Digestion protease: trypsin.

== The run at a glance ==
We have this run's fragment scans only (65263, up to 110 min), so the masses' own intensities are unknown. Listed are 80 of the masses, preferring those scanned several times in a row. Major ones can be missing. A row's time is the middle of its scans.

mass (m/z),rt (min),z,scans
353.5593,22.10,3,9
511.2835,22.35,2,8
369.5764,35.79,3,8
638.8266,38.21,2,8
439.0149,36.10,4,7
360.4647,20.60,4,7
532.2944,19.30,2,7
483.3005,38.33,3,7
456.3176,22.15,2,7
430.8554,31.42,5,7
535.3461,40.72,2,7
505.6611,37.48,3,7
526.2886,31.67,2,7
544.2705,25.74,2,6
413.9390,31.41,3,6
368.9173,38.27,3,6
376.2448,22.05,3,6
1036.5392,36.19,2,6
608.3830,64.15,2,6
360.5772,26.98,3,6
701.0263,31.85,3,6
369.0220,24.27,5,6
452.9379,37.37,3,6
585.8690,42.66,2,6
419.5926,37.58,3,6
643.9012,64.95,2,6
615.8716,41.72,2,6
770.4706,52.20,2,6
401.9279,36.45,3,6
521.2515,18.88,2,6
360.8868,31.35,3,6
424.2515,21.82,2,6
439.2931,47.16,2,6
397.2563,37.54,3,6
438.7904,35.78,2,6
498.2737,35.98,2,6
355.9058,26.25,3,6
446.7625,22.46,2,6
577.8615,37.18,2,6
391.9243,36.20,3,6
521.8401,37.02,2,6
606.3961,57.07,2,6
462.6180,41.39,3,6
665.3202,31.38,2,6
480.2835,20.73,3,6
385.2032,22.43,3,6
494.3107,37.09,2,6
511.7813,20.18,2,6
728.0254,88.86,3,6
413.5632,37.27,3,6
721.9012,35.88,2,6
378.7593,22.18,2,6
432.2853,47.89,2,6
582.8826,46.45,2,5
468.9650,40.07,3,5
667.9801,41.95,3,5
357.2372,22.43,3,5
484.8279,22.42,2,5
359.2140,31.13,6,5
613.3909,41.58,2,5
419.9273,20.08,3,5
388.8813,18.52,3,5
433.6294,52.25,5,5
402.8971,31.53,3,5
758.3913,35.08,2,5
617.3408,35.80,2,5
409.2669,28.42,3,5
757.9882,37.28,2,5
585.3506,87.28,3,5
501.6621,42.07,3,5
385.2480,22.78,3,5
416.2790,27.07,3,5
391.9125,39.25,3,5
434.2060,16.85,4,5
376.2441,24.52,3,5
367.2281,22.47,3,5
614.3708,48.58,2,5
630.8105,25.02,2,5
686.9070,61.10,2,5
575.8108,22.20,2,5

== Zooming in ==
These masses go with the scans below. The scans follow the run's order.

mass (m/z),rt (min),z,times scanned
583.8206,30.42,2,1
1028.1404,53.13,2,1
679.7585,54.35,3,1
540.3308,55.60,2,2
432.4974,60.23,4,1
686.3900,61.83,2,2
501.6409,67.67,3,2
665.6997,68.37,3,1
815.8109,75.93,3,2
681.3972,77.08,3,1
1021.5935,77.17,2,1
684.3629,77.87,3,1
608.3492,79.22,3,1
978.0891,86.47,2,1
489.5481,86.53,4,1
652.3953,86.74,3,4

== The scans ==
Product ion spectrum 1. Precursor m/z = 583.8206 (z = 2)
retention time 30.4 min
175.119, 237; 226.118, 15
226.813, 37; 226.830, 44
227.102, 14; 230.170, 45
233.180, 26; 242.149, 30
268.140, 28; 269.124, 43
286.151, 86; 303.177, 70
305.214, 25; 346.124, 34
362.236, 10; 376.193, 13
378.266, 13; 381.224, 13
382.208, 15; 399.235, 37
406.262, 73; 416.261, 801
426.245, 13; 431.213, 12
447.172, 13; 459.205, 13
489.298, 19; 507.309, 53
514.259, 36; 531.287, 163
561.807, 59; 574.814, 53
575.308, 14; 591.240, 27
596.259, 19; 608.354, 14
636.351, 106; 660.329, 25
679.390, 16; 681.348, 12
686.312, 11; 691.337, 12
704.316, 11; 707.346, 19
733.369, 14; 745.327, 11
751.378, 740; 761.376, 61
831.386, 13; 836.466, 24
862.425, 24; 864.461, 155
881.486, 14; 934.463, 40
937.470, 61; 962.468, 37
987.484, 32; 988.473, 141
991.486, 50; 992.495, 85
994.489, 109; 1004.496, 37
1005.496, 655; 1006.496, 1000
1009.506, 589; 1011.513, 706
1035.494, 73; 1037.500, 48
Explained peaks: 175.12 (y1), 286.15 (y2-NH3), 303.18 (y2), 305.21 (whole tag), 346.12 (internal-TED), 378.27 (a1), 399.24 (y3-NH3), 406.26 (b1), 416.26 (y3), 459.21 (internal-TEDI), 489.30 (b2-H2O), 507.31 (b2), 514.26 (y4-NH3), 531.29 (y4), 574.81 (parent-H2O²⁺), 575.31 (parent-NH3²⁺), 608.35 (a3), 636.35 (b3), 660.33 (y5), 733.37 (b4-H2O), 751.38 (b4), 761.38 (y6), 836.47 (a5), 864.46 (b5)
Candidates:
* (tmtpro)-TTEDIQR (99%)

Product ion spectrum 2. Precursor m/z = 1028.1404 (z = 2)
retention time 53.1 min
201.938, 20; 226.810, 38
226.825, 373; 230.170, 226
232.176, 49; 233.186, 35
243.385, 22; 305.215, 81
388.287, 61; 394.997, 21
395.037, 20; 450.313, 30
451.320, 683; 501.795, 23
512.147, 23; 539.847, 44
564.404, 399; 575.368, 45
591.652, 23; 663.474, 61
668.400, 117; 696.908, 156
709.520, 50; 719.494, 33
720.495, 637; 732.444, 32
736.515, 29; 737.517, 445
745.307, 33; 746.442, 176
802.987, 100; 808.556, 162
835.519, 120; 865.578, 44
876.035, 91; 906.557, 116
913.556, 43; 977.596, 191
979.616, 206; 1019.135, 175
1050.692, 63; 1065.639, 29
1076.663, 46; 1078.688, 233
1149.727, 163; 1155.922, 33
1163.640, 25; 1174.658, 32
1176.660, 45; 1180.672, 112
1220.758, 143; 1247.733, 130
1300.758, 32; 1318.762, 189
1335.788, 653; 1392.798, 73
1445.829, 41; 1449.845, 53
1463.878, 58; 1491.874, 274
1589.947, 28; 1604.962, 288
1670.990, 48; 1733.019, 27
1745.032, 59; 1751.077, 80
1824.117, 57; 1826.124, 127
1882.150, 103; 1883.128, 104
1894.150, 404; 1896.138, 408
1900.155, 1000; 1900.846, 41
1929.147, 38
Explained peaks: 305.22 (whole tag), 451.32 (y1), 564.40 (y2), 575.37 (b6²⁺), 663.47 (y3), 668.40 (b8²⁺), 696.91 (b9²⁺), 709.52 (a1), 720.50 (y4), 737.52 (b1), 746.44 (b10²⁺), 802.99 (b11²⁺), 808.56 (b2), 835.52 (y5), 865.58 (b3), 906.56 (y6), 977.60 (y7), 979.62 (b4), 1019.14 (parent-H2O²⁺), 1050.69 (a5), 1076.66 (y8), 1078.69 (b5), 1149.73 (b6), 1220.76 (b7), 1247.73 (y10), 1300.76 (y11-H2O), 1318.76 (y11), 1335.79 (b8), 1392.80 (b9), 1463.88 (a10), 1491.87 (b10), 1604.96 (b11)
Candidates:
* (tmtpro)-K(tmtpro)AGNVAADGVIK(tmtpro) (99%)

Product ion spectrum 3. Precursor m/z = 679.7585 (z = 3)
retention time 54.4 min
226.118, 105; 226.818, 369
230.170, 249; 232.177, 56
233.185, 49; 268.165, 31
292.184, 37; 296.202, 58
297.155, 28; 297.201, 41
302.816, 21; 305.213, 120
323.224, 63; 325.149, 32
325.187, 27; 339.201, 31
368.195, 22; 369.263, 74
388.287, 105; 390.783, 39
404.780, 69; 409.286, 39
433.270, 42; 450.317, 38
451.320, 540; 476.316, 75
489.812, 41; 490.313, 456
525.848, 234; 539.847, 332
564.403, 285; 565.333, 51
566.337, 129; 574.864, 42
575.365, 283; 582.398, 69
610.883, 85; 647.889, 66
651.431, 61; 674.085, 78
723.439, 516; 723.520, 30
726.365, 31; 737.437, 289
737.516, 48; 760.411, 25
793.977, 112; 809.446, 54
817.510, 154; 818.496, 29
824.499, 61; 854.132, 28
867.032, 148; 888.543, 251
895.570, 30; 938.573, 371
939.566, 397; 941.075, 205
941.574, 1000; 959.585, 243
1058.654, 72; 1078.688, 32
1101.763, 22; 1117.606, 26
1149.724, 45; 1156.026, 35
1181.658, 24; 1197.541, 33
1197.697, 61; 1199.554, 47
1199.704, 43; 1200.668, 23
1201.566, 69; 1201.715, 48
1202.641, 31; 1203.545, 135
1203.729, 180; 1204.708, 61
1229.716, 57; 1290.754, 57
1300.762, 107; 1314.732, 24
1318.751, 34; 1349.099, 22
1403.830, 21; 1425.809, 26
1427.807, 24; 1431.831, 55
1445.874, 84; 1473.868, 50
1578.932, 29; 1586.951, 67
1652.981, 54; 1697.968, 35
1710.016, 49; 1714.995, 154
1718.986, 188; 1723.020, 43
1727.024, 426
Against scan 2, this peptide measures about 18.01 Da lighter. The peaks in common include that scan's b1, b5, b6, b6²⁺, y1 and y2. Moved by the same mass, divided by the ion's charge: scan 2's b10 to 1473.87, b10²⁺ to 737.44, b11 to 1586.95, b11²⁺ to 793.98, y5 to 817.51.
Explained peaks: 305.21 (whole tag), 325.15 (internal-AD(-h2o)GV), 369.26 (b1²⁺), 404.78 (b2²⁺), 451.32 (y1), 490.31 (b4²⁺), 539.85 (b5²⁺), 564.40 (y2), 575.37 (b6²⁺), 610.88 (b7²⁺), 674.09 (parent-NH3³⁺), 737.44 (b10²⁺), 737.52 (b1), 793.98 (b11²⁺), 817.51 (y5), 888.54 (y6), 941.57 (y7-H2O), 959.59 (y7), 1058.65 (y8), 1078.69 (b5), 1149.72 (b6), 1203.73 (b7-NH3), 1229.72 (y10), 1300.76 (y11), 1445.87 (a10), 1473.87 (b10), 1586.95 (b11)
Candidates:
* (tmtpro)-K(tmtpro)AGNVAAD(-h2o)GVIK(tmtpro) (85%)

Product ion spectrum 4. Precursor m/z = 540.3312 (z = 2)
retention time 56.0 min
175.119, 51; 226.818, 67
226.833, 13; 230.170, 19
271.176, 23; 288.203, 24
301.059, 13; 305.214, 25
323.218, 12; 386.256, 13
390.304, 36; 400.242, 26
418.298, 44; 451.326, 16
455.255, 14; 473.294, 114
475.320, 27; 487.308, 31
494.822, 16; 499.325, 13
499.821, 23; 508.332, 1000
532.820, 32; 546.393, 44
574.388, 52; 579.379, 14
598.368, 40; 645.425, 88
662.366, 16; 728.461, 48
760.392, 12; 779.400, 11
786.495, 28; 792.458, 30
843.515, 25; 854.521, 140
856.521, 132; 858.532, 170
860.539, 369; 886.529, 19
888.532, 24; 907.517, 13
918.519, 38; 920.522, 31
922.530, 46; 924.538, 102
Explained peaks: 175.12 (y1), 271.18 (y2-NH3), 288.20 (y2), 305.21 (whole tag), 390.30 (a1), 418.30 (b1), 475.32 (b2), 508.33 (parent-CH4SO²⁺), 546.39 (a3), 574.39 (b3), 598.37 (y6-CH4SO), 645.43 (b4), 662.37 (y6), 728.46 (b5-CH4SO), 792.46 (b5)
Candidates:
* (tmtpro)-IGVAM(ox)LR (90%)

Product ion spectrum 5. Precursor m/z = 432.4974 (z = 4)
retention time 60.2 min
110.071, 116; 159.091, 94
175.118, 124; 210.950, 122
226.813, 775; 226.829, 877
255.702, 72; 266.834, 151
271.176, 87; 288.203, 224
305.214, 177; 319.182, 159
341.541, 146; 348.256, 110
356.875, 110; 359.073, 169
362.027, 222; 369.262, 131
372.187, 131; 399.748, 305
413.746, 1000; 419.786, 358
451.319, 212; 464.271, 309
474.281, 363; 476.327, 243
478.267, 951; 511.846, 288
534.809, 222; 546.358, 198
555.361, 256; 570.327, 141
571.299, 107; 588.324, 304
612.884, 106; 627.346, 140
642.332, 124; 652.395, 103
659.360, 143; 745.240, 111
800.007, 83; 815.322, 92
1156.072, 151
Explained peaks: 110.07 (imm H), 159.09 (imm W), 175.12 (y1), 271.18 (y2-NH3), 288.20 (y2), 305.21 (whole tag), 319.18 (b5³⁺), 356.88 (b6³⁺), 413.75 (b4²⁺), 474.28 (y3), 478.27 (b5²⁺), 534.81 (b6²⁺), 570.33 (b7²⁺), 571.30 (y4-NH3), 588.32 (y4), 627.35 (b8²⁺), 642.33 (y5-NH3), 659.36 (y5)
Candidates:
* (tmtpro)-ERVHELANWLR (99%)

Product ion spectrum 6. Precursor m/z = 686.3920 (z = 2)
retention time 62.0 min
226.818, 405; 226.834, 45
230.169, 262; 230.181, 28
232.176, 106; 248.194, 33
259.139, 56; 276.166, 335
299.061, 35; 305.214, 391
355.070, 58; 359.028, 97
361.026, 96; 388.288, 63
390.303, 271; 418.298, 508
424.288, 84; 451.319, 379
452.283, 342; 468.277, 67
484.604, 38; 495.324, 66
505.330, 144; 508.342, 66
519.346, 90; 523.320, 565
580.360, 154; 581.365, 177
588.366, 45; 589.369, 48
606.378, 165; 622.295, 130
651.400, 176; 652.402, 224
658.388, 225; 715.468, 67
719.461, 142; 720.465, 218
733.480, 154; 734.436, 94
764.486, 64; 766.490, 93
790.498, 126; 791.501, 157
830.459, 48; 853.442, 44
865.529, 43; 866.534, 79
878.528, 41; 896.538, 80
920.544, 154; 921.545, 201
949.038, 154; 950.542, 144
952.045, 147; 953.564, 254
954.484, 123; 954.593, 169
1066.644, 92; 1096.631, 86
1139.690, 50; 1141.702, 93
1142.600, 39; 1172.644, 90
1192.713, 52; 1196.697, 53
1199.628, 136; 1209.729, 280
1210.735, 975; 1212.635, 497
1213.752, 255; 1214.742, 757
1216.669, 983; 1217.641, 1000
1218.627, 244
Explained peaks: 259.14 (y2-NH3), 276.17 (y2), 305.21 (whole tag), 390.30 (a1), 418.30 (b1), 519.35 (b2), 715.47 (b4-H2O), 733.48 (b4), 853.44 (y7), 878.53 (b5-H2O), 896.54 (b5), 954.48 (y8), 1096.63 (b7)
Candidates:
* (tmtpro)-LTLTYAETR (90%)
Probably co-isolated: (tmtpro)-LSTLAEK(tmtpro) [z=2] - 451.32 (y1), 505.33 (b2), 580.36 (y2), 606.38 (b3), 651.40 (y3), 719.46 (b4), 764.49 (y4), 790.50 (b5), 865.53 (y5)

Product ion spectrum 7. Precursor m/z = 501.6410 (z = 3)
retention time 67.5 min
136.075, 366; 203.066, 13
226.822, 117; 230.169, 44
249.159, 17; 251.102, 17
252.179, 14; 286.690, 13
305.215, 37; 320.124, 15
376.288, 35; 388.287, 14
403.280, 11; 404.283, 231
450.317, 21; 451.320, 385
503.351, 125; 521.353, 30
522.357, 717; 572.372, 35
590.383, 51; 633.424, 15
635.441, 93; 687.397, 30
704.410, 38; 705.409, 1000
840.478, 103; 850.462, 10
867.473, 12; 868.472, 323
Explained peaks: 136.08 (imm Y), 203.07 (internal-SD), 305.22 (whole tag), 376.29 (a1), 404.28 (b1), 451.32 (y1), 503.35 (b2), 522.36 (y2), 572.37 (b3-H2O), 590.38 (b3), 635.44 (y3), 687.40 (b4-H2O), 705.41 (b4), 840.48 (a5), 850.46 (b5-H2O), 868.47 (b5)
Candidates:
* (tmtpro)-VVSDYLAK(tmtpro) (99%)

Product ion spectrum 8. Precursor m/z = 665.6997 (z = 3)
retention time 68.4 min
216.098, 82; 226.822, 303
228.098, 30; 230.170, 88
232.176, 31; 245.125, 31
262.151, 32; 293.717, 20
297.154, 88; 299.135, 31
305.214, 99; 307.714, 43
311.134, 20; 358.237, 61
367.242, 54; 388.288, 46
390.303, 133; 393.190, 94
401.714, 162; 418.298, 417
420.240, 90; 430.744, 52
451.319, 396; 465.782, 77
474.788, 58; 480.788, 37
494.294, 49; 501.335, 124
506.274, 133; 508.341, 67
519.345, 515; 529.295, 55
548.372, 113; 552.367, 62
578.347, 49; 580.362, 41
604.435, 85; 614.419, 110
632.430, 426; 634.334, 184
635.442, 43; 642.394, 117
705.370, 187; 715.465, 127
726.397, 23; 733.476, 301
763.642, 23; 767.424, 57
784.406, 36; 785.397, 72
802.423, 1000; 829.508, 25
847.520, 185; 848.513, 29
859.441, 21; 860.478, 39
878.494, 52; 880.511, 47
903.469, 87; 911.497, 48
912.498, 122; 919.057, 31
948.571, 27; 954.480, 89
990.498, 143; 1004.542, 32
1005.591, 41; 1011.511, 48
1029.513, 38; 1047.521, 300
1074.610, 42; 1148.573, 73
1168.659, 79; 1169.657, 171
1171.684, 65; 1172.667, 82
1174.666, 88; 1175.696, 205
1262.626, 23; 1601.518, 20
Explained peaks: 216.10 (internal-TN), 245.13 (y2-NH3), 262.15 (y2), 297.15 (internal-PAQ), 305.21 (whole tag), 390.30 (a1), 393.19 (y3), 401.71 (y7²⁺), 418.30 (b1), 501.34 (b2-H2O), 506.27 (y4), 519.35 (b2), 604.44 (a3), 614.42 (b3-H2O), 632.43 (b3), 634.33 (y5), 705.37 (y6), 715.47 (b4-H2O), 733.48 (b4), 784.41 (y7-H2O), 785.40 (y7-NH3), 802.42 (y7), 829.51 (b5-H2O), 847.52 (b5), 903.47 (y8), 948.57 (b6), 990.50 (y9), 1005.59 (b7), 1029.51 (y10-H2O), 1047.52 (y10), 1074.61 (b8-H2O), 1148.57 (y11)
Candidates:
* (tmtpro)-ITITNTGSTPAQLMSR (99%)

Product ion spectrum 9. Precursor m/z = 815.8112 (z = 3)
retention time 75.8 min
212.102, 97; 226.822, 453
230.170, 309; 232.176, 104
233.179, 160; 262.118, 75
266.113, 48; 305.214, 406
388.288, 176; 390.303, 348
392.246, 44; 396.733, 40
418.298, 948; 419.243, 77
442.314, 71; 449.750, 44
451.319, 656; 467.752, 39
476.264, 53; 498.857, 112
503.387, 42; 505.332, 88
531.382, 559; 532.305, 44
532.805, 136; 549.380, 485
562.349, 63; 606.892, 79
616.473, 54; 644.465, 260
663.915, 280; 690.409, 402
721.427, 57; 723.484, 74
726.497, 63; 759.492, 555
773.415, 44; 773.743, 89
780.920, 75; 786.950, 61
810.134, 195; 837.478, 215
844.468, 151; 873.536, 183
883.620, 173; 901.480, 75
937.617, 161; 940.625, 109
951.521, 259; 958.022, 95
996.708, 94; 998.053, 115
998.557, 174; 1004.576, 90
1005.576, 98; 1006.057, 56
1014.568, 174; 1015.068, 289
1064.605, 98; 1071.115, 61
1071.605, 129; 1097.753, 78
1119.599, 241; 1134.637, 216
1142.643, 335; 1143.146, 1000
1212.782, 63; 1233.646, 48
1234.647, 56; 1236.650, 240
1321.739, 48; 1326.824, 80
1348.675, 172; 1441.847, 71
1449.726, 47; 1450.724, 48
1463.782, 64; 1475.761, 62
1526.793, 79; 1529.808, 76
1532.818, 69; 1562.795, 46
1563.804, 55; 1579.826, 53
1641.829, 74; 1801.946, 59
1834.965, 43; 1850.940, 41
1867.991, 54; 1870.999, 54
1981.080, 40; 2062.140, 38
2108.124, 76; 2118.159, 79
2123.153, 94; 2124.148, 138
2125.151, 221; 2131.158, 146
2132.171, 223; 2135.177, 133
Explained peaks: 305.21 (whole tag), 390.30 (a1), 418.30 (b1), 442.31 (y2²⁺), 451.32 (y1), 498.86 (y3²⁺), 503.39 (a2), 531.38 (b2), 549.38 (y4²⁺), 606.89 (y5²⁺), 616.47 (a3), 644.47 (b3), 663.92 (y6²⁺), 721.43 (y7²⁺), 759.49 (b4), 786.95 (y8²⁺), 810.13 (parent-NH3³⁺), 873.54 (b5), 883.62 (y2), 901.48 (y10²⁺), 958.02 (y11²⁺), 996.71 (y3), 998.05 (b12²⁺), 998.56 (b12²⁺ 13C), 1004.58 (b6), 1005.58 (b6 13C), 1006.06 (y12-NH3²⁺), 1014.57 (y12²⁺), 1015.07 (y12²⁺ 13C), 1097.75 (y4), 1119.60 (b7), 1212.78 (y5), 1233.65 (b8), 1234.65 (b8 13C), 1326.82 (y6), 1348.68 (b9), 1441.85 (y7), 1449.73 (b10), 1450.72 (b10 13C), 1562.80 (b11), 1563.80 (b11 13C), 1801.95 (y10)
Candidates:
* (tmtpro)-ILLDNMDNDTLK(tmtpro)K(tmtpro) (99%)

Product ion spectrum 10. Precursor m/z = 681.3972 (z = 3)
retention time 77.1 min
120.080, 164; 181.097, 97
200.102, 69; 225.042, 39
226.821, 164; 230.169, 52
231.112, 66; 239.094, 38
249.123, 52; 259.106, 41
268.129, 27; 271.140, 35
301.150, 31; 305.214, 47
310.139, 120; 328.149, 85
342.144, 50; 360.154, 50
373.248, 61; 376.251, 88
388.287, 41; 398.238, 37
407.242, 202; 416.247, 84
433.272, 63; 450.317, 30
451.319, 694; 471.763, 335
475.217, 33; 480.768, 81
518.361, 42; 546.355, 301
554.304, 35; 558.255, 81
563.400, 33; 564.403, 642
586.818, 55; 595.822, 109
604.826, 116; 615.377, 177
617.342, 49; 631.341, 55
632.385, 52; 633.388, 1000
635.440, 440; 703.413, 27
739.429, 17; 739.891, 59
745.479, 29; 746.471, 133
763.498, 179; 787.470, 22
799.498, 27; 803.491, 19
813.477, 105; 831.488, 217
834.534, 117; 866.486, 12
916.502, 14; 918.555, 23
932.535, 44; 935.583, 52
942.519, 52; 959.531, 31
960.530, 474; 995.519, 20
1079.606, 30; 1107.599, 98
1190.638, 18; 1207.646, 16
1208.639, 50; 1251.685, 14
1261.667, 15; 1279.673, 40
Explained peaks: 120.08 (imm F), 200.10 (internal-AQ), 231.11 (internal-FT-H2O), 249.12 (internal-FT), 271.14 (internal-AQA), 301.15 (internal-TAQ), 305.21 (whole tag), 310.14 (internal-PTE-H2O), 328.15 (internal-PTE), 376.25 (b1), 433.27 (b2), 451.32 (y1), 475.22 (internal-PTEF), 518.36 (a3), 546.36 (b3), 564.40 (y2), 615.38 (b4-H2O), 633.39 (b4), 635.44 (y3), 746.47 (y4-NH3), 763.50 (y4), 803.49 (a6), 813.48 (b6-H2O), 831.49 (b6), 834.53 (y5), 918.56 (y6-NH3), 932.54 (a7), 935.58 (y6), 942.52 (b7-H2O), 960.53 (b7), 1079.61 (a8), 1107.60 (b8), 1190.64 (b9-H2O), 1208.64 (b9), 1251.69 (a10), 1261.67 (b10-H2O), 1279.67 (b10)
Candidates:
* (tmtpro)-AGLSPTEFTAQALK(tmtpro) (99%)

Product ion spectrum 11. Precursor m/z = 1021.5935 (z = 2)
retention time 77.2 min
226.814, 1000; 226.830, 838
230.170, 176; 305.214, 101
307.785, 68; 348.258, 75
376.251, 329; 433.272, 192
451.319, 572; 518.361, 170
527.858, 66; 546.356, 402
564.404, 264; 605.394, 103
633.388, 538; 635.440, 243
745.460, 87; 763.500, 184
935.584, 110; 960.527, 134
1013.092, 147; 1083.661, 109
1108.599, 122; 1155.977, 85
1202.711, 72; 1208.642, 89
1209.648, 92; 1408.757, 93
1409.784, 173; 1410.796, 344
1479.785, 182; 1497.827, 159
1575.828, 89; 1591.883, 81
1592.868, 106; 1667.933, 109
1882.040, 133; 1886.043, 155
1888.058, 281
The same neutral mass as scan 10, at another charge and at about the same time. Recurring here: scan 10's b4, b7, b9, y1, y2, y3, y4 and y6.
Explained peaks: 305.21 (whole tag), 348.26 (a1), 376.25 (b1), 433.27 (b2), 451.32 (y1), 518.36 (a3), 546.36 (b3), 564.40 (y2), 605.39 (a4), 633.39 (b4), 635.44 (y3), 763.50 (y4), 935.58 (y6), 960.53 (b7), 1208.64 (b9), 1209.65 (b9 13C), 1409.78 (y10)
Candidates:
* (tmtpro)-AGLSPTEFTAQALK(tmtpro) (99%)

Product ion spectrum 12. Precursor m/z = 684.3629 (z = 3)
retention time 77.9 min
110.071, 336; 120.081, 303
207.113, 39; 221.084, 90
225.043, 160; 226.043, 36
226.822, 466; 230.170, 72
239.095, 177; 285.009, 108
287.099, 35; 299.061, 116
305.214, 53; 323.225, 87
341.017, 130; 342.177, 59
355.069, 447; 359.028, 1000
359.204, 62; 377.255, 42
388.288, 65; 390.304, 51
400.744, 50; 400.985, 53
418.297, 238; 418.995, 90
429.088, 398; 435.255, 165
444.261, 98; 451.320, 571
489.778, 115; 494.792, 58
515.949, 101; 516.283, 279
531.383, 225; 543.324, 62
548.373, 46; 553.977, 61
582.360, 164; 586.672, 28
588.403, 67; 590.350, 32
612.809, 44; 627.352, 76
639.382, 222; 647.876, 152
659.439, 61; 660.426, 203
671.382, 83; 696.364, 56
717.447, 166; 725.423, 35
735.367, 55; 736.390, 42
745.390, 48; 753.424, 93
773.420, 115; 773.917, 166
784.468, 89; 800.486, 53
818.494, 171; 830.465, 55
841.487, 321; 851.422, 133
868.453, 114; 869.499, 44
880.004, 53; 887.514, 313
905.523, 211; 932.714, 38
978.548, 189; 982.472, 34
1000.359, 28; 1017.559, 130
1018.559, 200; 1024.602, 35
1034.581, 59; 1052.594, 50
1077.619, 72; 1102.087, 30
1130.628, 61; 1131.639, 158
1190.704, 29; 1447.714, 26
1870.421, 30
Explained peaks: 120.08 (imm F), 287.10 (internal-DNG), 305.21 (whole tag), 390.30 (a1), 418.30 (b1), 451.32 (y1), 531.38 (b2), 582.36 (y2), 639.38 (y3), 660.43 (b3), 717.45 (b4), 753.42 (y4), 800.49 (b5-H2O), 818.49 (b5), 851.42 (y5-NH3), 868.45 (y5), 887.51 (b6-H2O), 905.52 (b6), 982.47 (y6-NH3), 1024.60 (a7), 1034.58 (b7-H2O), 1052.59 (b7)
Candidates:
* (tmtpro)-IIEGTSFMDNGMK(tmtpro) (99%)

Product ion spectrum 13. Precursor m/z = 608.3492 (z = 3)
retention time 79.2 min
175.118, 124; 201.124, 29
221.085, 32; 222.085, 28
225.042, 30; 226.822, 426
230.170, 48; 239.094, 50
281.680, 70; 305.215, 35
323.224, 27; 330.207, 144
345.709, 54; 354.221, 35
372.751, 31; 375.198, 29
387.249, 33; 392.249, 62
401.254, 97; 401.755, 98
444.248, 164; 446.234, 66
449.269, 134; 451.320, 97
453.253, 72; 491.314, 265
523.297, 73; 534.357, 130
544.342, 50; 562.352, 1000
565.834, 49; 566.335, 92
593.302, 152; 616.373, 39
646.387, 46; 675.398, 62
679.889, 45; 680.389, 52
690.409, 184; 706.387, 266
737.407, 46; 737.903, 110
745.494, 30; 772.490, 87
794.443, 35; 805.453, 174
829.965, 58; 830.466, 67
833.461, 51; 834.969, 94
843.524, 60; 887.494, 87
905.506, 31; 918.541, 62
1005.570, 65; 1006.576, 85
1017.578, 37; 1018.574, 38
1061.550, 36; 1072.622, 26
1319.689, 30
Explained peaks: 175.12 (y1), 201.12 (internal-SL), 305.22 (whole tag), 375.20 (y3), 392.25 (b1), 446.23 (y4), 491.31 (b2), 534.36 (a3), 544.34 (b3-H2O), 562.35 (b3), 593.30 (y5), 690.41 (b4), 706.39 (y6), 805.45 (y7), 887.49 (b6-H2O), 905.51 (b6), 918.54 (y8), 1005.57 (y9), 1018.57 (b7)
Candidates:
* (tmtpro)-SVAQQSLVLFAAER (99%)

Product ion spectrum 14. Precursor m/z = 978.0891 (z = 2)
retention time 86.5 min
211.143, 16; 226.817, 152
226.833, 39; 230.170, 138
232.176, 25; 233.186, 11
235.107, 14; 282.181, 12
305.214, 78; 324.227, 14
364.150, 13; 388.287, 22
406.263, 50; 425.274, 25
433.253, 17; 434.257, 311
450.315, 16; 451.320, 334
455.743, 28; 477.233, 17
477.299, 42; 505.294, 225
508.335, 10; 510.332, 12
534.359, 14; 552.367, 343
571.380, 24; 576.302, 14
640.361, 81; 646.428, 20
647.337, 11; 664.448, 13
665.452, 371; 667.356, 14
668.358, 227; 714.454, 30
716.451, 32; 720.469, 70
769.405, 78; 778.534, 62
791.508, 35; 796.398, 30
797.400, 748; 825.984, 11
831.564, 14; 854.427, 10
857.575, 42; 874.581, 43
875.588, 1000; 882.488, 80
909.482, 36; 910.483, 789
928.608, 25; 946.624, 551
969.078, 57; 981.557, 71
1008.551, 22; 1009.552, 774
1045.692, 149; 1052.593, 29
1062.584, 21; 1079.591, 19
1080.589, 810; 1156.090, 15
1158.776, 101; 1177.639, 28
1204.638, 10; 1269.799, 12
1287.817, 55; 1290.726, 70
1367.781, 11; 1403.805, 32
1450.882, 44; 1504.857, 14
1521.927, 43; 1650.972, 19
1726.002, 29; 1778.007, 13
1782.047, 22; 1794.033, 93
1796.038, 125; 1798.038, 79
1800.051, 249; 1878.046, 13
Explained peaks: 211.14 (internal-PI), 235.11 (internal-AY), 282.18 (internal-API), 305.21 (whole tag), 324.23 (internal-PIL), 364.15 (internal-AYE), 406.26 (a1), 425.27 (internal-PILT), 434.26 (b1), 451.32 (y1), 477.23 (internal-AYEL), 477.30 (a2), 505.29 (b2), 534.36 (y2-H2O), 552.37 (y2), 571.38 (y8-NH3²⁺), 640.36 (a3), 665.45 (y3), 668.36 (b3), 769.41 (a4), 778.53 (y4), 797.40 (b4), 857.58 (y5-H2O), 875.59 (y5), 882.49 (a5), 910.48 (b5), 928.61 (y6-H2O), 946.62 (y6), 969.08 (parent-H2O²⁺), 981.56 (a6), 1009.55 (b6), 1045.69 (y7), 1052.59 (a7), 1062.58 (b7-H2O), 1080.59 (b7), 1158.78 (y8), 1177.64 (b8), 1269.80 (y9-H2O), 1287.82 (y9), 1290.73 (b9), 1403.81 (b10), 1450.88 (y10), 1504.86 (b11), 1521.93 (y11)
Candidates:
* (tmtpro)-EAYELVAPILTK(tmtpro) (99%)

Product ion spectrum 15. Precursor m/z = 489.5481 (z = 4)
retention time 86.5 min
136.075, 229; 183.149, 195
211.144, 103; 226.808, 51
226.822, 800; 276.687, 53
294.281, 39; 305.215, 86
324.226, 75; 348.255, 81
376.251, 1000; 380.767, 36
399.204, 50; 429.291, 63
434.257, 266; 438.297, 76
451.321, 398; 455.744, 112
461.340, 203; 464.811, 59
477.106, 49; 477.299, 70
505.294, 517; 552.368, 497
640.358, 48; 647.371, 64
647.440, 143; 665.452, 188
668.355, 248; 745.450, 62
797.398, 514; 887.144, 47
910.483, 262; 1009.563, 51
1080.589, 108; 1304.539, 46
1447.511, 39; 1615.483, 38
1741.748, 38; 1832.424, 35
The same neutral mass as scan 14, at another charge and at about the same time. Shared peaks include scan 14's b2, b3, b4, b5, b7, y1, y2 and y3.
Explained peaks: 136.08 (imm Y), 183.15 (internal-PI-CO), 211.14 (internal-PI), 276.69 (y2²⁺), 305.22 (whole tag), 324.23 (y3-H2O²⁺), 380.77 (y4-H2O²⁺), 429.29 (y5-H2O²⁺), 434.26 (b1), 438.30 (y5²⁺), 451.32 (y1), 464.81 (y6-H2O²⁺), 477.30 (a2), 505.29 (b2), 552.37 (y2), 640.36 (a3), 647.44 (y3-H2O), 665.45 (y3), 668.36 (b3), 797.40 (b4), 910.48 (b5), 1080.59 (b7)
Candidates:
* (tmtpro)-EAYELVAPILTK(tmtpro) (99%)

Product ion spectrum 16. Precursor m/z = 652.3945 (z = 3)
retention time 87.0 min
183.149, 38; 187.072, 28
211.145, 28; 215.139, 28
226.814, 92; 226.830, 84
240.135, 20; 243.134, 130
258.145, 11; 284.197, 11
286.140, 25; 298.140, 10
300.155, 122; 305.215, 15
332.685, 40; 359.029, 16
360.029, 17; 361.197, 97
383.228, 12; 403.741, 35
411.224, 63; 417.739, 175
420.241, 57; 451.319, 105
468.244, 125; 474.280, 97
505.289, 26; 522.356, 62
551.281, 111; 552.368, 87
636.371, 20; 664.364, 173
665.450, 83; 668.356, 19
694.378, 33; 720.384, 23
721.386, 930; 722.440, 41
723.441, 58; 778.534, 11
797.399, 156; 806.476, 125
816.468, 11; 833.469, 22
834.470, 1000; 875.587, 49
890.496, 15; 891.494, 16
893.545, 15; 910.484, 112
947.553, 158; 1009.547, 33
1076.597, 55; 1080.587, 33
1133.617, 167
The same neutral mass as scan 15, in a different charge state and at about the same time. Recurring here: scan 15's b2, b3, b4, b5, b7, y1, y2 and y3.
Explained peaks: 305.22 (whole tag), 451.32 (y1), 505.29 (b2), 552.37 (y2), 665.45 (y3), 668.36 (b3), 778.53 (y4), 797.40 (b4), 875.59 (y5), 910.48 (b5), 1009.55 (b6), 1080.59 (b7)
Candidates:
* (tmtpro)-EAYELVAPILTK(tmtpro) (90%)

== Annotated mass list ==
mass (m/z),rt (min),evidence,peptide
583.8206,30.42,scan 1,(tmtpro)-TTEDIQR
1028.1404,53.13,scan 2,(tmtpro)-K(tmtpro)AGNVAADGVIK(tmtpro)
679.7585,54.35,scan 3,(tmtpro)-K(tmtpro)AGNVAAD(-h2o)GVIK(tmtpro)
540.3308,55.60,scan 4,(tmtpro)-IGVAM(ox)LR
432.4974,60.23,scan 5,(tmtpro)-ERVHELANWLR
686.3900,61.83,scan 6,(tmtpro)-LTLTYAETR
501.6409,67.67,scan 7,(tmtpro)-VVSDYLAK(tmtpro)
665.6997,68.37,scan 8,(tmtpro)-ITITNTGSTPAQLMSR
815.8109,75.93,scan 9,(tmtpro)-ILLDNMDNDTLK(tmtpro)K(tmtpro)
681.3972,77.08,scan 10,(tmtpro)-AGLSPTEFTAQALK(tmtpro)
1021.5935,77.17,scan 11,(tmtpro)-AGLSPTEFTAQALK(tmtpro)
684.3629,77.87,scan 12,(tmtpro)-IIEGTSFMDNGMK(tmtpro)
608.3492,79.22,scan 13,(tmtpro)-SVAQQSLVLFAAER
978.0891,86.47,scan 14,(tmtpro)-EAYELVAPILTK(tmtpro)
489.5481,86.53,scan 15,(tmtpro)-EAYELVAPILTK(tmtpro)
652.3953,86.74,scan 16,(tmtpro)-EAYELVAPILTK(tmtpro)